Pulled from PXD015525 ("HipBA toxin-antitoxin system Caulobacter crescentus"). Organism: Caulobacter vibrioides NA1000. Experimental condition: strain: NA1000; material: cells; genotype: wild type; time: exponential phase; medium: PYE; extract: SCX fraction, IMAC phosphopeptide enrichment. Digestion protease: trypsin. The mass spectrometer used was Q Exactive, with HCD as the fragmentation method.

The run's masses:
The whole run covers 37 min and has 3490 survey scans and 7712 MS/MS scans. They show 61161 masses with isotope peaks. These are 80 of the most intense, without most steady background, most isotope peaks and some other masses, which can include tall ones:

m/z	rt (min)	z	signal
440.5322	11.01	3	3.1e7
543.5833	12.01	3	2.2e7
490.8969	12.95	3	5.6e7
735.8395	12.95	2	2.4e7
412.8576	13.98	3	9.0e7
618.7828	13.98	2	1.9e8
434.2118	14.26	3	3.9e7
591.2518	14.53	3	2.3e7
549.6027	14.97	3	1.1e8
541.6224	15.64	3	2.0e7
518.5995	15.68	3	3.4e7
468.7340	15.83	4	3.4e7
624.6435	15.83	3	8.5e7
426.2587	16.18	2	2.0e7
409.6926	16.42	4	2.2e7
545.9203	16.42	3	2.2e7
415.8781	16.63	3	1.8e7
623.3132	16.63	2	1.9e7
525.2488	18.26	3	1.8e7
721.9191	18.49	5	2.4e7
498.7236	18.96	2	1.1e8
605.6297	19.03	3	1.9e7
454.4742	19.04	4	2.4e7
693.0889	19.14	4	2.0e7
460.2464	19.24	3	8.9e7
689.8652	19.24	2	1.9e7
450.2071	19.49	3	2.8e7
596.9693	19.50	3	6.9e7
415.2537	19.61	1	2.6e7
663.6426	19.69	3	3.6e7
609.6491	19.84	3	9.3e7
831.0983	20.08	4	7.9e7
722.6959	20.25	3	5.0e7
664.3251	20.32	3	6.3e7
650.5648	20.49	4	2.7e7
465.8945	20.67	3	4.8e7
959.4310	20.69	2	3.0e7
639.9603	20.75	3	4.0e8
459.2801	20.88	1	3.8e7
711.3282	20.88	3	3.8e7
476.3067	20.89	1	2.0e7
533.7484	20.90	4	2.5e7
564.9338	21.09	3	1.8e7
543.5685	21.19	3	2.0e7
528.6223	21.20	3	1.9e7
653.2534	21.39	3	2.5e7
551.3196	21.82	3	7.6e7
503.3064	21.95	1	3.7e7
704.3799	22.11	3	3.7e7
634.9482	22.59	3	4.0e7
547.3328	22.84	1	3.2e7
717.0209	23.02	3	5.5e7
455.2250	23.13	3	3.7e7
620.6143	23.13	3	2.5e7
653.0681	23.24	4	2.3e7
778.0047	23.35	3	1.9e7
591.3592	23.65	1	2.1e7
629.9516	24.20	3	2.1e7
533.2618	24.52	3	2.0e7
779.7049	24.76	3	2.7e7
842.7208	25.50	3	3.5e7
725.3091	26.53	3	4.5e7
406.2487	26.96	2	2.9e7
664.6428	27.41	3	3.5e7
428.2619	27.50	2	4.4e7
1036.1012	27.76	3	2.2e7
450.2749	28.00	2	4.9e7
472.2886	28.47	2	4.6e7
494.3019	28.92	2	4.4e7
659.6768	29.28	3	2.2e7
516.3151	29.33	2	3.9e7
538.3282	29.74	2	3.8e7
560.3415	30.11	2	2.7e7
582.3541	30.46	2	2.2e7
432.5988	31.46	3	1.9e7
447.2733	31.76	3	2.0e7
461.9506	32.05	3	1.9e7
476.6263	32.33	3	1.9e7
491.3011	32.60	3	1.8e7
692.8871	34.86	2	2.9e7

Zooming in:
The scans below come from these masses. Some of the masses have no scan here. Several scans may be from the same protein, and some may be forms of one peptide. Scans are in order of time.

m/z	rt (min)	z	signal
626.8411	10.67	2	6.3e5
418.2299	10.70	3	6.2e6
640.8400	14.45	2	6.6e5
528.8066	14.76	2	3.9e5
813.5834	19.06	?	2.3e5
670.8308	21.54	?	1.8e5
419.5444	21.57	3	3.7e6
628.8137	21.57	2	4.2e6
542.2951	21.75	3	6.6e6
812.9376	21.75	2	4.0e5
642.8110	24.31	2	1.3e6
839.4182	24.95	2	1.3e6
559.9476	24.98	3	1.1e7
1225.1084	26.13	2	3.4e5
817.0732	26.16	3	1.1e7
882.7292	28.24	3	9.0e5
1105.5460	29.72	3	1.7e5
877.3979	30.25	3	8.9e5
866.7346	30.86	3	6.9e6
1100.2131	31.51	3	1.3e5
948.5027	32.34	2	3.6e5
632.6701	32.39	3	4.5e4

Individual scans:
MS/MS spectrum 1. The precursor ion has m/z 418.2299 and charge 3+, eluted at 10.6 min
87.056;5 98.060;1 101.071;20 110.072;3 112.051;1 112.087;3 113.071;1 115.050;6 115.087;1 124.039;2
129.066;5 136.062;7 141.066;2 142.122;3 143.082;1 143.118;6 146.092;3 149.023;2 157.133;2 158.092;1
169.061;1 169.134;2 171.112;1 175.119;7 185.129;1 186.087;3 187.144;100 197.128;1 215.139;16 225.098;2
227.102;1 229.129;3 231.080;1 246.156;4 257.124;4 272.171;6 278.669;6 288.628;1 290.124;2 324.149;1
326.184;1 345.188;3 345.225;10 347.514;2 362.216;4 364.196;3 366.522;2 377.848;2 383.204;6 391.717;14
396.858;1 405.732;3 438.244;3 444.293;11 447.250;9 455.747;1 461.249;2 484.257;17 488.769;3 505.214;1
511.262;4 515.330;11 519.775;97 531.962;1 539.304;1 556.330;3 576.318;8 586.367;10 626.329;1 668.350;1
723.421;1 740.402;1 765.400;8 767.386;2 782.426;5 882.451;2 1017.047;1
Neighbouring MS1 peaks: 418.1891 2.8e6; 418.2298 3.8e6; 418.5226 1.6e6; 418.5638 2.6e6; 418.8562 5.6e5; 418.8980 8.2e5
Possible sequences:
1. TLAGQPEQRPR | 99%
Assignments: 101.07 (imm. Q); 112.09 (imm. R-NH3); 129.07 (int(AG)); 157.13 (int(LA-CO)); 158.09 (y_1-NH3); 175.12 (y_1); 185.13 (int(LA)); 186.09 (int(GQ)); 187.14 (a_2); 197.13 (b_2-H2O); 215.14 (b_2); 227.10 (int(PE)); 257.12 (int(AGQ)); 272.17 (y_2); 278.67 (y_4(2+)); 383.20 (y_6-NH3(2+)); 391.72 (y_6(2+)); 455.75 (y_7(2+)); 484.26 (y_8(2+)); 511.26 (y_9-NH3(2+)); 519.78 (y_9(2+)); 539.30 (y_4-NH3); 556.33 (y_4); 576.32 (y_10(2+)); 668.35 (y_5-NH3); 765.40 (y_6-NH3); 782.43 (y_6)

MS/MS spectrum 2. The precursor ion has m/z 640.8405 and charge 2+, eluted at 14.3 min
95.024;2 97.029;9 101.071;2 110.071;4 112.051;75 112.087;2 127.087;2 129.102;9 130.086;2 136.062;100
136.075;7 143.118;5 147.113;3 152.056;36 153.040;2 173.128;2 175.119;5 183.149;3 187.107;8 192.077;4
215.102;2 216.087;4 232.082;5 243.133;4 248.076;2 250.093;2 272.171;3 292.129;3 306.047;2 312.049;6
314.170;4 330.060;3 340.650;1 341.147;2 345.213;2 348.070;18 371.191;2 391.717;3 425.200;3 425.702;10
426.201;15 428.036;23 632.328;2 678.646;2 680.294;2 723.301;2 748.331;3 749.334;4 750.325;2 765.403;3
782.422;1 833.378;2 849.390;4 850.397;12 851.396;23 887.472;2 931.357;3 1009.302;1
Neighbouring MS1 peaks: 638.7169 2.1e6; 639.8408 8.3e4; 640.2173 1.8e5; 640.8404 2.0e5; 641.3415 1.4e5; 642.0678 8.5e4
Possible sequences:
1. [Formyl]-TLAGQPEQRPR | 40%
2. something else | 60%
Assignments: 101.07 (imm. Q); 112.09 (imm. R-NH3); 175.12 (y_1); 243.13 (b_2); 272.17 (y_2); 314.17 (b_3); 371.19 (b_4); 391.72 (y_6(2+)); 632.33 (prec-NH3(2+)); 765.40 (y_6-NH3); 782.42 (y_6)

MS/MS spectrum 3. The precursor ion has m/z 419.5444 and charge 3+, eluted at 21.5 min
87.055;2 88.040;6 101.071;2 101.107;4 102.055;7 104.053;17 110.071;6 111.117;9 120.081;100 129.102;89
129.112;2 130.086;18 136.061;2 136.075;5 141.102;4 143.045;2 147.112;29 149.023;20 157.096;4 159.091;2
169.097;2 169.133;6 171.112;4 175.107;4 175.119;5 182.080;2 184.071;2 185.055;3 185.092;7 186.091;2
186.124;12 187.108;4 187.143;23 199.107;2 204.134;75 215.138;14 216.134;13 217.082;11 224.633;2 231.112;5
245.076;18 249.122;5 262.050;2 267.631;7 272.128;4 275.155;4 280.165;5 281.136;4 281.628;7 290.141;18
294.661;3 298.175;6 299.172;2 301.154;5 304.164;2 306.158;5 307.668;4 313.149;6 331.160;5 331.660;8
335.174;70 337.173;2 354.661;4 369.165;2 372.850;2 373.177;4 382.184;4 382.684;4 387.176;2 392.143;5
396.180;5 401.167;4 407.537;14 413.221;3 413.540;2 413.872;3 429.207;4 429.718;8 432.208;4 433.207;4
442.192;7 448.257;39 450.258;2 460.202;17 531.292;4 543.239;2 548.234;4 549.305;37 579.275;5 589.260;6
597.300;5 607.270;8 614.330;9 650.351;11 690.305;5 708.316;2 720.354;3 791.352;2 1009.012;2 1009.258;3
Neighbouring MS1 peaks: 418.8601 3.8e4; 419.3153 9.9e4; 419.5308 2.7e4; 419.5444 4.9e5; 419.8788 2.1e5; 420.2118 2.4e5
Possible sequences:
1. SKDEFTTLMGK | 99%
Assignments: 88.04 (imm. D); 101.11 (imm. K); 102.06 (imm. E); 104.05 (imm. M); 120.08 (imm. F); 129.10 (y_1-H2O); 130.09 (y_1-NH3); 147.11 (y_1); 186.12 (y_2-H2O); 187.11 (y_2-NH3); 187.14 (int(TL-CO)); 199.11 (b_2-NH3); 204.13 (y_2); 215.14 (int(TL)); 216.13 (b_2); 217.08 (int(DE-CO)); 224.63 (y_4(2+)); 231.11 (int(FT-H2O)); 245.08 (int(DE)); 249.12 (int(FT)); 275.16 (y_5(2+)); 313.15 (b_3-H2O); 331.16 (b_3); 335.17 (y_3); 354.66 (b_6(2+)); 392.14 (int(DEF)); 396.18 (b_7-H2O(2+)); 413.54 (prec-H2O(3+)); 413.87 (prec-NH3(3+)); 432.21 (a_4); 442.19 (b_4-H2O); 448.26 (y_4); 460.20 (b_4); 531.29 (y_5-H2O); 549.31 (y_5); 579.28 (a_5); 589.26 (b_5-H2O); 607.27 (b_5); 650.35 (y_6); 690.31 (b_6-H2O); 708.32 (b_6); 791.35 (b_7-H2O)

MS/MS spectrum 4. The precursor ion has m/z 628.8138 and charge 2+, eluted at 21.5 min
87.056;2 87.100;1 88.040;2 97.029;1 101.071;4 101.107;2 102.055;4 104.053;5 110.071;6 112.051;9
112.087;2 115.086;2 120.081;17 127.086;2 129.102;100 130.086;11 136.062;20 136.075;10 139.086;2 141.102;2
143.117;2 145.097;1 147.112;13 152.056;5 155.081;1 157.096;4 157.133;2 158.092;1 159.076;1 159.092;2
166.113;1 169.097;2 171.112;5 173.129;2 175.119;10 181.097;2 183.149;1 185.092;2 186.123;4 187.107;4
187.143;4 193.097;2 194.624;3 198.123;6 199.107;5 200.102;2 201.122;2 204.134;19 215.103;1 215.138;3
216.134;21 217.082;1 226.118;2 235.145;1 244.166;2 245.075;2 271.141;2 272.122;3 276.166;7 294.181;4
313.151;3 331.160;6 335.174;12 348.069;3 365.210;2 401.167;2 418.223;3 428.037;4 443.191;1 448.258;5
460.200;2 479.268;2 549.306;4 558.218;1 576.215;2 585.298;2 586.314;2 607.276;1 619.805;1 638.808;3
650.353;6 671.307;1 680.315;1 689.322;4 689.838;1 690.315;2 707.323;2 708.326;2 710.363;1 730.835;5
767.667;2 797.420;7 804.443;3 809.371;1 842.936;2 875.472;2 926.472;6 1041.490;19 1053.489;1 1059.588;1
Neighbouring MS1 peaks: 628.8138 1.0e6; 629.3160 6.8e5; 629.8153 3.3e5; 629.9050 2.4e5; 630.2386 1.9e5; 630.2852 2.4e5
The same neutral mass as scan 3, at another charge and at about the same time. Shared peaks include scan 3's b_5, b_6, y_1, y_2, y_3, y_4, y_5 and y_6.
Possible sequences:
1. SKDEFTTLMGK | 99%
Assignments: 88.04 (imm. D); 101.11 (imm. K); 102.06 (imm. E); 104.05 (imm. M); 120.08 (imm. F); 129.10 (y_1-H2O); 130.09 (y_1-NH3); 147.11 (y_1); 186.12 (y_2-H2O); 187.11 (y_2-NH3); 198.12 (b_2-H2O); 199.11 (b_2-NH3); 204.13 (y_2); 216.13 (b_2); 313.15 (b_3-H2O); 331.16 (b_3); 335.17 (y_3); 448.26 (y_4); 460.20 (b_4); 549.31 (y_5); 585.30 (y_10(2+)); 607.28 (b_5); 619.81 (prec-H2O(2+)); 650.35 (y_6); 708.33 (b_6); 797.42 (y_7); 809.37 (b_7); 1041.49 (y_9); 1053.49 (b_9)

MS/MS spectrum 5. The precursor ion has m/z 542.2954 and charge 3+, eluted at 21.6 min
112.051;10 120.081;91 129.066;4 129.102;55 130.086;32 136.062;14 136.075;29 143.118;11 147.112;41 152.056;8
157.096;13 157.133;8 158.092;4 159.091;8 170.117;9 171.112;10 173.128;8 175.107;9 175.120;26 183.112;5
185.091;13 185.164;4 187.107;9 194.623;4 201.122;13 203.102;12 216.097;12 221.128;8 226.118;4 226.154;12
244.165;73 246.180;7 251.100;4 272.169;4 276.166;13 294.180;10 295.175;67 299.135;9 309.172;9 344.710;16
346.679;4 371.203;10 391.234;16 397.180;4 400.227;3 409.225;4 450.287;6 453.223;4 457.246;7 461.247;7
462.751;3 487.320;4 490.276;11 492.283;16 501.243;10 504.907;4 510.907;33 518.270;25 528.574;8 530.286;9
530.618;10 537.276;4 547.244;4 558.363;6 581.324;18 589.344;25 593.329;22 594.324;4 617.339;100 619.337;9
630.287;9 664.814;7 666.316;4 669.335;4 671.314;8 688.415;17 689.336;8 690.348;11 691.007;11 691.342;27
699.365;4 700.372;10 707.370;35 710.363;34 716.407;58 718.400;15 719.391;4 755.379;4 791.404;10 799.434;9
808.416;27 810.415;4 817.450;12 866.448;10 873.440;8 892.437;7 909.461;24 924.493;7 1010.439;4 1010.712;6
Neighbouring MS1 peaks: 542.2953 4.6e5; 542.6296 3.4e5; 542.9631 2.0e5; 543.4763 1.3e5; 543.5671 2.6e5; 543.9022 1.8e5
Possible sequences:
1. VDRFVVTTNTTFPK | 99%
Assignments: 120.08 (imm. F); 129.10 (y_1-H2O); 130.09 (y_1-NH3); 147.11 (y_1); 173.13 (int(VT-CO)); 175.11 (int(TT-CO)); 183.11 (int(VT-H2O)); 185.09 (int(TT-H2O)); 187.11 (a_2); 201.12 (int(VT)); 203.10 (int(TT)); 216.10 (int(TN)); 226.15 (y_2-H2O); 244.17 (y_2); 309.17 (b_5(2+)); 371.20 (b_3); 391.23 (y_3); 400.23 (b_7-H2O(2+)); 409.23 (b_7(2+)); 490.28 (a_4); 492.28 (y_4); 501.24 (b_4-NH3); 518.27 (b_4); 589.34 (a_5); 593.33 (y_5); 617.34 (b_5); 688.42 (a_6); 690.35 (y_6-NH3); 707.37 (y_6); 716.41 (b_6); 799.43 (b_7-H2O); 808.42 (y_7); 817.45 (b_7); 892.44 (y_8-NH3); 909.46 (y_8)

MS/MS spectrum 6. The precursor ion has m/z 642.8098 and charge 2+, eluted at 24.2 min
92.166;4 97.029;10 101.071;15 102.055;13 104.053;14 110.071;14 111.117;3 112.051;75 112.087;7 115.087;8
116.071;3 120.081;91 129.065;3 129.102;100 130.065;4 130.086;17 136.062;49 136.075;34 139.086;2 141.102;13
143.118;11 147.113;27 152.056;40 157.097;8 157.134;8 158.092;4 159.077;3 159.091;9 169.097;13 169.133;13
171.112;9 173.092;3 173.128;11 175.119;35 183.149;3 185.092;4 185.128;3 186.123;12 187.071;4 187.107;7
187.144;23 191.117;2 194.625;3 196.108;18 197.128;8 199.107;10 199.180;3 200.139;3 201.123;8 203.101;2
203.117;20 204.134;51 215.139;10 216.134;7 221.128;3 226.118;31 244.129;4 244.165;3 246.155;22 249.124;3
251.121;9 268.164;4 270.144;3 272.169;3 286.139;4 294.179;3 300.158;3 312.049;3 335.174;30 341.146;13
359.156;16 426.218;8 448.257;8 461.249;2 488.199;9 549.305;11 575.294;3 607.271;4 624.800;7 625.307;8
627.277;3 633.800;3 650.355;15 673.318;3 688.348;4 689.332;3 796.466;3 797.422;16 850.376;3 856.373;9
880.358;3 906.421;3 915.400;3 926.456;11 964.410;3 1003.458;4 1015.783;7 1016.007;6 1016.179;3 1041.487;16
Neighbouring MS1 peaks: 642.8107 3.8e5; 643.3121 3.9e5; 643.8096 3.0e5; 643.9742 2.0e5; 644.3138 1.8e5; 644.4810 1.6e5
Compared with scan 4, this peptide measures about 27.99 Da heavier. The peaks in common include that scan's y_1, y_2, y_3, y_4, y_5, y_6, y_7 and y_9. Shifted by that mass: that scan's b_2 to 244.13, b_3 to 359.16, b_4 to 488.20.
Possible sequences:
1. [Formyl]-SKDEFTTLMGK | 90%
Assignments: 102.06 (imm. E); 104.05 (imm. M); 120.08 (imm. F); 129.10 (y_1-H2O); 130.09 (y_1-NH3); 147.11 (y_1); 186.12 (y_2-H2O); 187.11 (y_2-NH3); 204.13 (y_2); 216.13 (a_2); 226.12 (b_2-H2O); 244.13 (b_2); 335.17 (y_3); 341.15 (b_3-H2O); 359.16 (b_3); 448.26 (y_4); 488.20 (b_4); 549.31 (y_5); 633.80 (prec-H2O(2+)); 650.36 (y_6); 797.42 (y_7); 926.46 (y_8); 1041.49 (y_9)

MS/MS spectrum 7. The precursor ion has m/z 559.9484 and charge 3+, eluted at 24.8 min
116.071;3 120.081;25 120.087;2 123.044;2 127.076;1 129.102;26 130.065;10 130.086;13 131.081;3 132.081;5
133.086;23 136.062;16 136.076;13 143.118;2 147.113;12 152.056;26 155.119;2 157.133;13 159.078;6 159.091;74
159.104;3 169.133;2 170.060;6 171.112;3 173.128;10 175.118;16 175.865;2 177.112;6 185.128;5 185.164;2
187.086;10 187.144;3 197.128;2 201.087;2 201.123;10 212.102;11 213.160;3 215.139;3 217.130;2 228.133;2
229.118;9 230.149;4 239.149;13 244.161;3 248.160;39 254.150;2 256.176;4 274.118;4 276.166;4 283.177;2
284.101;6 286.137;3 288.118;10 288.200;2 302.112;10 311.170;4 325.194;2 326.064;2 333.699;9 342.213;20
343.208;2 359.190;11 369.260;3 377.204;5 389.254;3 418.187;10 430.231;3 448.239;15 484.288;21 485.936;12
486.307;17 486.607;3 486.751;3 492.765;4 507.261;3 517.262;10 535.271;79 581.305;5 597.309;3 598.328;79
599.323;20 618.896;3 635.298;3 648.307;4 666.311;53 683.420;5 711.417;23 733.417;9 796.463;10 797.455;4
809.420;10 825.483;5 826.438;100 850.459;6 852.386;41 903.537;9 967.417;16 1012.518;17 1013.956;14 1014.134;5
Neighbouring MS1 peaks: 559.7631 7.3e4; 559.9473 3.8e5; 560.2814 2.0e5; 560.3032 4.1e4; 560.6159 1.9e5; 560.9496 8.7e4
Possible sequences:
1. VRIDNLDWMSAETK | 99%
Assignments: 116.07 (y_2-NH3(2+)); 120.08 (b_2-NH3(2+)); 129.10 (y_1-H2O); 130.09 (y_1-NH3); 131.08 (int(SA-CO)); 147.11 (y_1); 159.08 (int(SA)); 159.09 (imm. W); 201.09 (int(AE)); 201.12 (int(ID-CO)); 228.13 (int(NL)); 229.12 (int(ID)); 230.15 (y_2-H2O); 239.15 (b_2-NH3); 248.16 (y_2); 256.18 (b_2); 274.12 (int(DW-CO)); 288.12 (int(SAE)); 302.11 (int(DW)); 359.19 (y_3-H2O); 369.26 (b_3); 377.20 (y_3); 418.19 (y_7-NH3(2+)); 430.23 (y_4-H2O); 448.24 (y_4); 484.29 (b_4); 517.26 (y_5-H2O); 535.27 (y_5); 581.31 (b_5-NH3); 598.33 (b_5); 648.31 (y_6-H2O); 666.31 (y_6); 683.42 (a_6); 711.42 (b_6); 809.42 (b_7-NH3); 826.44 (b_7); 852.39 (y_7); 967.42 (y_8); 1012.52 (b_8)

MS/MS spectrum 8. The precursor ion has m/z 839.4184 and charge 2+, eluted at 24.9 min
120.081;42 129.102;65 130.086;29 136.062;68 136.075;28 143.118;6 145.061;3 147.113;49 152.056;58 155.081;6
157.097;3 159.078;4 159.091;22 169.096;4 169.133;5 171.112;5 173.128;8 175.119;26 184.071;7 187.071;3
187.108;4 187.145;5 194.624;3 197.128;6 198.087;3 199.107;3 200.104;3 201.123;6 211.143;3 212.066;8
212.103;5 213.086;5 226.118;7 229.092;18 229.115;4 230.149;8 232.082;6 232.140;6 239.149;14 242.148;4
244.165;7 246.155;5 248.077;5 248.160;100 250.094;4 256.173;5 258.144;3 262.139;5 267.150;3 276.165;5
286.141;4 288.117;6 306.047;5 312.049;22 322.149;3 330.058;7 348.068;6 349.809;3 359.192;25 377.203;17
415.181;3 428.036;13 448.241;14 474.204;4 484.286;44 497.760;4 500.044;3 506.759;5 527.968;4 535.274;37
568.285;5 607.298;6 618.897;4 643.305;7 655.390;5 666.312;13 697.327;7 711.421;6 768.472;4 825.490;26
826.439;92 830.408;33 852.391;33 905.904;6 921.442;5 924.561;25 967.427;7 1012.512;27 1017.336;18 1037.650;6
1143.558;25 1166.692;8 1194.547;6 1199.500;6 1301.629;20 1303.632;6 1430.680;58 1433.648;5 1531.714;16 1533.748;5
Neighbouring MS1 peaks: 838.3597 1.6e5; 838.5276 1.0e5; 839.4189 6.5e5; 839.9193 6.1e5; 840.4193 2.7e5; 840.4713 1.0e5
Same neutral mass as scan 7, at another charge and at about the same time. Shared peaks include scan 7's y_1, y_2, y_3, y_4, y_5, y_6, y_7 and y_8.
Possible sequences:
1. VRIDNLDWMSAETK | 99%
Assignments: 129.10 (y_1-H2O); 130.09 (y_1-NH3); 147.11 (y_1); 159.08 (int(SA)); 159.09 (imm. W); 230.15 (y_2-H2O); 239.15 (b_2-NH3); 248.16 (y_2); 256.17 (b_2); 288.12 (int(SAE)); 359.19 (y_3-H2O); 377.20 (y_3); 448.24 (y_4); 484.29 (b_4); 497.76 (b_8-H2O(2+)); 506.76 (b_8(2+)); 535.27 (y_5); 666.31 (y_6); 711.42 (b_6); 826.44 (b_7); 830.41 (prec-H2O(2+)); 852.39 (y_7); 967.43 (y_8); 1012.51 (b_8); 1143.56 (b_9); 1194.55 (y_10); 1301.63 (b_11); 1430.68 (b_12); 1531.71 (b_13)

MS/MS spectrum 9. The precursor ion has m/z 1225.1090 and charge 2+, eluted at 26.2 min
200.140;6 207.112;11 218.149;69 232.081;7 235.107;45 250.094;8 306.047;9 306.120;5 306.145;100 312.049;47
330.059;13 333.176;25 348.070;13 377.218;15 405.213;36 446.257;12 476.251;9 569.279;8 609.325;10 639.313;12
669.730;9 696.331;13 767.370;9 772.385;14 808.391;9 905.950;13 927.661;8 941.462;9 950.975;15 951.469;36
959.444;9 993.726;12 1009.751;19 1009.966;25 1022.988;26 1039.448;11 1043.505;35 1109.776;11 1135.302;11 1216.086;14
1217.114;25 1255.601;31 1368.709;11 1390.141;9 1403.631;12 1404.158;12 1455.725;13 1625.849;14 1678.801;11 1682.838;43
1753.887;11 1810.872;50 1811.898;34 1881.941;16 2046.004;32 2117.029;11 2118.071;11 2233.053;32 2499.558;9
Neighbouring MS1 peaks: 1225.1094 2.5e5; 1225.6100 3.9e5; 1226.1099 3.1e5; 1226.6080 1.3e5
Possible sequences:
1. AYAVYAGAGGLSLPDRDYYLDAK | 99%
Assignments: 200.14 (y_2-H2O); 207.11 (a_2); 218.15 (y_2); 235.11 (b_2); 306.15 (b_3); 333.18 (y_3); 377.22 (a_4); 405.21 (b_4); 446.26 (y_4); 609.33 (y_5); 639.31 (b_6); 696.33 (b_7); 767.37 (b_8); 772.39 (y_6); 905.95 (y_17(2+)); 941.46 (y_18(2+)); 1022.99 (y_19(2+)); 1043.51 (y_8); 1216.09 (prec-H2O(2+)); 1255.60 (y_10); 1455.73 (y_12); 1625.85 (y_14); 1682.84 (y_15); 1753.89 (y_16); 1810.87 (y_17); 1881.94 (y_18); 2117.03 (b_20)

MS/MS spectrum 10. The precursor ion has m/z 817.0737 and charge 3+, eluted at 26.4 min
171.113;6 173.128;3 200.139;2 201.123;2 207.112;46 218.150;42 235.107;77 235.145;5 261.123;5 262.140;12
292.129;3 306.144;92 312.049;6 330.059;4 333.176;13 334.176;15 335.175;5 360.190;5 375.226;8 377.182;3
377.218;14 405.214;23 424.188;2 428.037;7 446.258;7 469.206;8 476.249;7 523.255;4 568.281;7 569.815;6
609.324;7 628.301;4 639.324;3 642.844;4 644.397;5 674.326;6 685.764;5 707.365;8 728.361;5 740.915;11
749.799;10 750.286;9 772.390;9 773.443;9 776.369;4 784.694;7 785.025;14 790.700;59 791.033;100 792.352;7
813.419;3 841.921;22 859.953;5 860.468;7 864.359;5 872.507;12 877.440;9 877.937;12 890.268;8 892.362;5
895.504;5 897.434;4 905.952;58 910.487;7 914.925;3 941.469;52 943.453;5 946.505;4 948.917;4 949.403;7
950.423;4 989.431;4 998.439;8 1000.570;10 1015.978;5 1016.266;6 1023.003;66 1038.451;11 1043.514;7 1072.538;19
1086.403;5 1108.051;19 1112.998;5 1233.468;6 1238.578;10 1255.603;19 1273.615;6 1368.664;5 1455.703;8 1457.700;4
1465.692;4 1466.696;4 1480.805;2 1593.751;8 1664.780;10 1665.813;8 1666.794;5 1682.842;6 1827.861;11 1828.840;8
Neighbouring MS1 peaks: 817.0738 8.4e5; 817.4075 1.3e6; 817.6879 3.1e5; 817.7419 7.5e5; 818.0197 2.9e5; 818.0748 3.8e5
Same neutral mass as scan 9, at another charge and at about the same time. Shared peaks include scan 9's y_6, y_8, y_10, y_12, y_15, y_17(2+), y_18(2+) and y_19(2+).
Possible sequences:
1. AYAVYAGAGGLSLPDRDYYLDAK | 99%
Assignments: 171.11 (int(AV)); 200.14 (y_2-H2O); 201.12 (y_2-NH3); 207.11 (a_2); 218.15 (y_2); 235.11 (b_2); 292.13 (int(YAG)); 306.14 (b_3); 333.18 (y_3); 334.18 (int(YAV)); 377.22 (a_4); 405.21 (b_4); 446.26 (y_4); 568.28 (b_5); 609.32 (y_5); 628.30 (y_10(2+)); 728.36 (y_12(2+)); 772.39 (y_6); 813.42 (y_14(2+)); 841.92 (y_15(2+)); 877.44 (y_16(2+)); 877.94 (y_16(2+)+i); 897.43 (y_17-NH3(2+)); 905.95 (y_17(2+)); 941.47 (y_18(2+)); 1023.00 (y_19(2+)); 1043.51 (y_8); 1072.54 (y_20(2+)); 1108.05 (y_21(2+)); 1238.58 (y_10-NH3); 1255.60 (y_10); 1368.66 (y_11); 1455.70 (y_12); 1665.81 (y_15-NH3); 1682.84 (y_15)

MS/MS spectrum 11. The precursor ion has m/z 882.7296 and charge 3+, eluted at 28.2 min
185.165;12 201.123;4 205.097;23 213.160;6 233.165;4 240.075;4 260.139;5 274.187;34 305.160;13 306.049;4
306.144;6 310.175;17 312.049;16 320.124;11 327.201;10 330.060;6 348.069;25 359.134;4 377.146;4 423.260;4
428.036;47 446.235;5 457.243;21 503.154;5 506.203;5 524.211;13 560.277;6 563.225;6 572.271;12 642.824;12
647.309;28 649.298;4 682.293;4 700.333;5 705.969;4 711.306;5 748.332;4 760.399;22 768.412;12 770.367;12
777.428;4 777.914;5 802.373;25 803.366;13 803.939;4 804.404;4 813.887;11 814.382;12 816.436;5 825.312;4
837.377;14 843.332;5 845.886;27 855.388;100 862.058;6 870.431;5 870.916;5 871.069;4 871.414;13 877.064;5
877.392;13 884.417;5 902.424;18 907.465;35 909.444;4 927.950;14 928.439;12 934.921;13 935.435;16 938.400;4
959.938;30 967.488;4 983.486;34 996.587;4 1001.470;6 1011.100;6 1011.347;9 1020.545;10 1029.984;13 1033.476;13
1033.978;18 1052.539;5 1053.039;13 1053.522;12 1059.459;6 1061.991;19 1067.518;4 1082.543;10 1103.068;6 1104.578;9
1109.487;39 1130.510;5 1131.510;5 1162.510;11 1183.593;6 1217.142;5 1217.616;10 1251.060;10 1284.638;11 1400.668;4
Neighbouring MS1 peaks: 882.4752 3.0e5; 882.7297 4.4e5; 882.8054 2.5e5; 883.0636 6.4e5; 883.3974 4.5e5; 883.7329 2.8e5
Possible sequences:
1. FGTW[Dioxidation]GFDLSGM[Oxidation]DTTVKPGEDFYK | 85%
2. something else | 15%
Assignments: 205.10 (b_2); 306.14 (b_3); 310.18 (y_2); 320.12 (int(GFD)); 359.13 (int(GTW[Dioxidation]-H2O)); 377.15 (int(GTW[Dioxidation])); 457.24 (y_3); 506.20 (b_4-H2O); 524.21 (b_4); 563.23 (b_5-H2O); 572.27 (y_4); 642.82 (y_11(2+)); 700.33 (y_12(2+)); 770.37 (y_14-CH4SO(2+)); 802.37 (y_14(2+)); 813.89 (y_15-CH4SO(2+)); 814.38 (y_15-CH4SO(2+)+i); 825.31 (b_7-H2O); 837.38 (y_7-H2O); 843.33 (b_7); 845.89 (y_15(2+)); 855.39 (y_7); 870.43 (y_16-CH4SO(2+)); 877.06 (prec-NH3(3+)); 877.39 (prec-NH3(3+)+i); 902.42 (y_16(2+)); 938.40 (b_8-H2O); 959.94 (y_17(2+)); 983.49 (y_8); 1001.47 (y_18-CH4SO(2+)); 1029.98 (y_19-CH4SO(2+)); 1033.48 (y_18(2+)); 1033.98 (y_18(2+)+i); 1061.99 (y_19(2+)); 1082.54 (y_9); 1162.51 (y_20-NH3(2+)); 1183.59 (y_10); 1284.64 (y_11)

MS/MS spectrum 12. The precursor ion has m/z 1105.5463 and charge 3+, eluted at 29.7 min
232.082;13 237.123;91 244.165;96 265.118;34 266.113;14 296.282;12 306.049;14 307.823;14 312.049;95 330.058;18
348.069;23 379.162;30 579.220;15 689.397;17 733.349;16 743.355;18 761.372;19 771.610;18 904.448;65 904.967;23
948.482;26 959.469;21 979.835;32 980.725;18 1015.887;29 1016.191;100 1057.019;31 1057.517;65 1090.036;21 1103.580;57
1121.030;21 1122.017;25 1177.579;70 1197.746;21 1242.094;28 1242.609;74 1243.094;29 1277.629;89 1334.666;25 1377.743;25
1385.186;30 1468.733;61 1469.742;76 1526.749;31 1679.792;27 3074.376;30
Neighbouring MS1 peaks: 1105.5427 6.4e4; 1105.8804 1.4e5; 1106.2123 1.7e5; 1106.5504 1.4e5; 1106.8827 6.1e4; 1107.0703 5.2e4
Possible sequences:
1. TYNPATLAELQAM[Oxidation]SPGYDWNRYIAASGLPK | 90%
Assignments: 237.12 (a_2); 244.17 (y_2); 265.12 (b_2); 379.16 (b_3); 579.22 (int(YDWN)); 761.37 (b_7); 904.45 (y_16(2+)); 1057.02 (y_19(2+)); 1057.52 (b_10-NH3); 1121.03 (y_20(2+)); 1177.58 (y_21(2+)); 1242.09 (y_22(2+)); 1277.63 (y_23(2+)); 1468.73 (y_27(2+))

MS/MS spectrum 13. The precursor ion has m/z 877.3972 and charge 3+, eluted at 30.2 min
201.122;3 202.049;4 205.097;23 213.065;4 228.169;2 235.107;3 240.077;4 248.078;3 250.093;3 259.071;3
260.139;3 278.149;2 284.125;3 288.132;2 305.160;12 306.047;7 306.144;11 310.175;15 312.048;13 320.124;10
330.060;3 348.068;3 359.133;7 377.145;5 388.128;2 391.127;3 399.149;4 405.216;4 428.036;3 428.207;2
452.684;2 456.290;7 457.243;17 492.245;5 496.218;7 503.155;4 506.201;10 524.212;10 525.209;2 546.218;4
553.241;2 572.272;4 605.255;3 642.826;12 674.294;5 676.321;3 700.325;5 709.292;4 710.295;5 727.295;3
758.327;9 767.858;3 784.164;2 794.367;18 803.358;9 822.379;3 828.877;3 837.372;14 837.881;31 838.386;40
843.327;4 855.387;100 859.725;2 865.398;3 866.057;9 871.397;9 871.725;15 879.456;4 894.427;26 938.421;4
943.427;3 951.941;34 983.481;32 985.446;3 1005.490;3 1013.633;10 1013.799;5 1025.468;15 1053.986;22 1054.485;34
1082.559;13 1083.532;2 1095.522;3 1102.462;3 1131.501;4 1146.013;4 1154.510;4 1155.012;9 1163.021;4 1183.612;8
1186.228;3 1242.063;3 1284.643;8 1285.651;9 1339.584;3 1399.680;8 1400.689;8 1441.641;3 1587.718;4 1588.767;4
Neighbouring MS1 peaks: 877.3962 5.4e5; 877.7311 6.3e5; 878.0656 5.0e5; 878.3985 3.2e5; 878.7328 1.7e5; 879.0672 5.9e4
Against scan 11, this peptide measures about 16.00 Da lighter. Shared peaks include that scan's y_2, y_3, y_4, y_7, y_8, y_9, y_11 and y_11(2+). Moved by the same mass, divided by the ion's charge: scan 11's y_14(2+) to 794.37, y_15(2+) to 837.88, y_16(2+) to 894.43, y_17(2+) to 951.94, y_18(2+) to 1025.47.
Possible sequences:
1. FGTW[Dioxidation]GFDLSGMDTTVKPGEDFYK | 90%
Assignments: 201.12 (int(LS)); 205.10 (b_2); 228.17 (int(VK)); 278.15 (a_3); 284.13 (int(PGE)); 288.13 (b_3-H2O); 306.14 (b_3); 310.18 (y_2); 320.12 (int(TW[Dioxidation])); 359.13 (int(GTW[Dioxidation]-H2O)); 377.15 (int(GTW[Dioxidation])); 391.13 (int(SGMD)); 399.15 (int(PGED)); 457.24 (y_3); 492.25 (y_8(2+)); 496.22 (a_4); 506.20 (b_4-H2O); 524.21 (b_4); 546.22 (int(PGEDF)); 572.27 (y_4); 642.83 (y_11(2+)); 710.30 (b_6-H2O); 758.33 (y_6); 794.37 (y_14(2+)); 828.88 (y_15-H2O(2+)); 837.37 (y_7-H2O); 837.88 (y_15(2+)); 838.39 (y_15(2+)+i); 843.33 (b_7); 855.39 (y_7); 871.40 (prec-H2O(3+)); 871.73 (prec-NH3(3+)); 894.43 (y_16(2+)); 943.43 (y_17-NH3(2+)); 951.94 (y_17(2+)); 983.48 (y_8); 1025.47 (y_18(2+)); 1053.99 (y_19(2+)); 1054.49 (y_19(2+)+i); 1082.56 (y_9); 1154.51 (y_20-NH3(2+)); 1155.01 (y_20-NH3(2+)+i); 1163.02 (y_20(2+)); 1242.06 (y_22(2+)); 1284.64 (y_11); 1285.65 (y_11+i); 1399.68 (y_12); 1400.69 (y_12+i); 1587.72 (y_14)

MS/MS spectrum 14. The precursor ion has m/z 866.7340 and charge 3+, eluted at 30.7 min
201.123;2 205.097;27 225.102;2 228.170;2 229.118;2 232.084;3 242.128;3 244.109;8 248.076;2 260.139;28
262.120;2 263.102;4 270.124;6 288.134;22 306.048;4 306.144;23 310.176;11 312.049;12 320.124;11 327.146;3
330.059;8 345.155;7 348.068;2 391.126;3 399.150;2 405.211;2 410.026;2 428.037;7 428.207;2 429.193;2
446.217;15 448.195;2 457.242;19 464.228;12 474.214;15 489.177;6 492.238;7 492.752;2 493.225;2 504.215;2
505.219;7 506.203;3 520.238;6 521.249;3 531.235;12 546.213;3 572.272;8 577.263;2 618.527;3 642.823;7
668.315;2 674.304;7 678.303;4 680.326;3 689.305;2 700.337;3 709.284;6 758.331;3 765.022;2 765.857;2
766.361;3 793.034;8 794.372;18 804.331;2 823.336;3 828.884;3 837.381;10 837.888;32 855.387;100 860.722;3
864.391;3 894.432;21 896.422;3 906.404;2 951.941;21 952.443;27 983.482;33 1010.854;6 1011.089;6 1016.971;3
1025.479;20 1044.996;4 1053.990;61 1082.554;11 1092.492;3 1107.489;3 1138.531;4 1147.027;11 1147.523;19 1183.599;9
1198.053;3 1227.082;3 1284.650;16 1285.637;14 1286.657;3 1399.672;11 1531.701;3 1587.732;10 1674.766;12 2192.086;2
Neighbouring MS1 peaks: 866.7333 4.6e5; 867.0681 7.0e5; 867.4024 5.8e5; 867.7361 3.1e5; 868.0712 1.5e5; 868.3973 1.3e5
Relative to scan 13, this peptide measures about 31.99 Da lighter. Shared peaks include that scan's y_12, y_14, y_14(2+), y_15(2+), y_16(2+), y_17(2+), y_18(2+) and y_19(2+). Moved by the same mass, divided by the ion's charge: scan 13's y_20(2+) to 1147.03.
Possible sequences:
1. FGTWGFDLSGMDTTVKPGEDFYK | 99%
Assignments: 201.12 (int(LS)); 205.10 (b_2); 228.17 (int(VK)); 229.12 (int(DL)); 244.11 (int(WG)); 263.10 (int(FD)); 288.13 (b_3-H2O); 306.14 (b_3); 310.18 (y_2); 320.12 (int(GFD)); 327.15 (int(GTW-H2O)); 345.16 (int(GTW)); 391.13 (int(SGMD)); 399.15 (int(PGED)); 457.24 (y_3); 474.21 (b_4-H2O); 492.24 (y_8(2+)); 506.20 (int(WGFD)); 531.24 (b_5-H2O); 572.27 (y_4); 642.82 (y_11(2+)); 678.30 (b_6-H2O); 700.34 (y_12(2+)); 709.28 (int(PGEDFY)); 758.33 (y_6); 765.02 (y_20(3+)); 765.86 (y_13(2+)); 766.36 (y_13(2+)+i); 794.37 (y_14(2+)); 828.88 (y_15-H2O(2+)); 837.38 (y_7-H2O); 837.89 (y_15(2+)); 855.39 (y_7); 860.72 (prec-H2O(3+)); 894.43 (y_16(2+)); 906.40 (b_8-H2O); 951.94 (y_17(2+)); 952.44 (y_17(2+)+i); 983.48 (y_8); 1016.97 (y_18-NH3(2+)); 1025.48 (y_18(2+)); 1045.00 (y_19-H2O(2+)); 1053.99 (y_19(2+)); 1082.55 (y_9); 1138.53 (y_20-NH3(2+)); 1147.03 (y_20(2+)); 1147.52 (y_20(2+)+i); 1183.60 (y_10); 1284.65 (y_11); 1399.67 (y_12); 1587.73 (y_14); 1674.77 (y_15)

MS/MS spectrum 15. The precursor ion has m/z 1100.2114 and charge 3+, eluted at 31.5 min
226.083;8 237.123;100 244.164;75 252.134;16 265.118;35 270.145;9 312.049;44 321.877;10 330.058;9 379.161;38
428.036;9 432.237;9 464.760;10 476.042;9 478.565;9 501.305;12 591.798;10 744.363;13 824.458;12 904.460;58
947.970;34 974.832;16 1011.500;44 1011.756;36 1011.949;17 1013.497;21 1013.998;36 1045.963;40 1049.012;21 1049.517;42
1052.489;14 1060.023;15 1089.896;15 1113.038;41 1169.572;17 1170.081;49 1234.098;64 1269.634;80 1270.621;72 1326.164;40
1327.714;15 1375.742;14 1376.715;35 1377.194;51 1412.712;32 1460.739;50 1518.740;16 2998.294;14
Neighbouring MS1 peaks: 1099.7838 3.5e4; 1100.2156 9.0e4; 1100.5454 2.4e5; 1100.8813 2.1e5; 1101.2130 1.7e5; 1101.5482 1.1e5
Compared with scan 12, this peptide measures about 16.00 Da lighter. Recurring here: that scan's b_2, b_3, y_2 and y_16(2+). Shifted by that mass, divided by the ion's charge: that scan's y_19(2+) to 1049.01, y_20(2+) to 1113.04, y_21(2+) to 1169.57, y_22(2+) to 1234.10, y_23(2+) to 1269.63.
Possible sequences:
1. TYNPATLAELQAMSPGYDWNRYIAASGLPK | 99%
Assignments: 237.12 (a_2); 244.16 (y_2); 252.13 (int(PAT-H2O)); 265.12 (b_2); 270.15 (int(PAT)); 379.16 (b_3); 501.31 (y_5); 744.36 (b_7-NH3); 904.46 (y_16(2+)); 947.97 (y_17(2+)); 1013.50 (y_18(2+)); 1014.00 (y_18(2+)+i); 1049.01 (y_19(2+)); 1049.52 (y_19(2+)+i); 1113.04 (y_20(2+)); 1169.57 (y_21(2+)); 1234.10 (y_22(2+)); 1269.63 (y_23(2+)); 1326.16 (y_24(2+)); 1375.74 (y_12); 1376.72 (y_25(2+)); 1460.74 (y_27(2+))

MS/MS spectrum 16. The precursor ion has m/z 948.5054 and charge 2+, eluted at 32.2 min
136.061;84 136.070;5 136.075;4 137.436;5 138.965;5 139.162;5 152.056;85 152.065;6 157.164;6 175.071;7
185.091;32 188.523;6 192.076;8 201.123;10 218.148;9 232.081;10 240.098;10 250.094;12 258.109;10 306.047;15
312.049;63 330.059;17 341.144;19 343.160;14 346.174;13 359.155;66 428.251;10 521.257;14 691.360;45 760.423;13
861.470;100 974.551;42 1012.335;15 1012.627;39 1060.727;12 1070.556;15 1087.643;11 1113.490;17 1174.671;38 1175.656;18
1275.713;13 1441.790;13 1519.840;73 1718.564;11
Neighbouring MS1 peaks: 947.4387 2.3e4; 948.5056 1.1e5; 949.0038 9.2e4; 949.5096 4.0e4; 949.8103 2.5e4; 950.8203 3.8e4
Possible sequences:
1. SSTTPFTSLLGLGISTDAK | 99%
Assignments: 175.07 (b_2); 201.12 (y_2-NH3); 218.15 (y_2); 258.11 (b_3-H2O); 346.17 (int(TPF)); 359.16 (b_4-H2O); 521.26 (y_5); 691.36 (y_7); 760.42 (y_15(2+)); 861.47 (y_9); 974.55 (y_10); 1087.64 (y_11); 1174.67 (y_12); 1275.71 (y_13); 1519.84 (y_15)

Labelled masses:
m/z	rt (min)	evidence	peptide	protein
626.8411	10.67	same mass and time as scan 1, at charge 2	TLAGQPEQRPR	Zinc metalloprotease (A0A0H3CCN8)
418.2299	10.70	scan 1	TLAGQPEQRPR	Zinc metalloprotease (A0A0H3CCN8)
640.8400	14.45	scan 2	[Formyl]-TLAGQPEQRPR (only a guess)	Zinc metalloprotease (A0A0H3CCN8), if the peptide is right
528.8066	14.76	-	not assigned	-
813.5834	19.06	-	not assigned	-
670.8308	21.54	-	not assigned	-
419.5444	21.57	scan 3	SKDEFTTLMGK	Zinc metalloprotease (A0A0H3CCN8)
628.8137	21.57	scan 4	SKDEFTTLMGK	Zinc metalloprotease (A0A0H3CCN8)
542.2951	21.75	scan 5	VDRFVVTTNTTFPK	Zinc metalloprotease (A0A0H3CCN8)
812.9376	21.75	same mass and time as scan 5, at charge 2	VDRFVVTTNTTFPK	Zinc metalloprotease (A0A0H3CCN8)
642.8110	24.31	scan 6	[Formyl]-SKDEFTTLMGK	Zinc metalloprotease (A0A0H3CCN8)
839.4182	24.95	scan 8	VRIDNLDWMSAETK	Zinc metalloprotease (A0A0H3CCN8)
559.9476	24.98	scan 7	VRIDNLDWMSAETK	Zinc metalloprotease (A0A0H3CCN8)
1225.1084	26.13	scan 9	AYAVYAGAGGLSLPDRDYYLDAK	Zinc metalloprotease (A0A0H3CCN8)
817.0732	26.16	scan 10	AYAVYAGAGGLSLPDRDYYLDAK	Zinc metalloprotease (A0A0H3CCN8)
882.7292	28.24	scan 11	FGTW[Dioxidation]GFDLSGM[Oxidation]DTTVKPGEDFYK	Zinc metalloprotease (A0A0H3CCN8)
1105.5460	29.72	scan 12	TYNPATLAELQAM[Oxidation]SPGYDWNRYIAASGLPK	Zinc metalloprotease (A0A0H3CCN8)
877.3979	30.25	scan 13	FGTW[Dioxidation]GFDLSGMDTTVKPGEDFYK	Zinc metalloprotease (A0A0H3CCN8)
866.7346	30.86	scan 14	FGTWGFDLSGMDTTVKPGEDFYK	Zinc metalloprotease (A0A0H3CCN8)
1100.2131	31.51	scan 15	TYNPATLAELQAMSPGYDWNRYIAASGLPK	Zinc metalloprotease (A0A0H3CCN8)
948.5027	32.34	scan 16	SSTTPFTSLLGLGISTDAK	Zinc metalloprotease (A0A0H3CCN8)
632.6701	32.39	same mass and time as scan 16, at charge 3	SSTTPFTSLLGLGISTDAK	Zinc metalloprotease (A0A0H3CCN8)

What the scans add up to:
- Scans 1, 3, 4, 5, 6, 7, 8, 9, 10, 11, 12, 13, 14, 15 and 16: 8 peptides of Zinc metalloprotease (CCNA_03619, A0A0H3CCN8). These scans cover residues 60-82, 168-197, 201-223, 277-320, 364-374 and 420-433 of its 706 residues. Scan 2 may belong here too.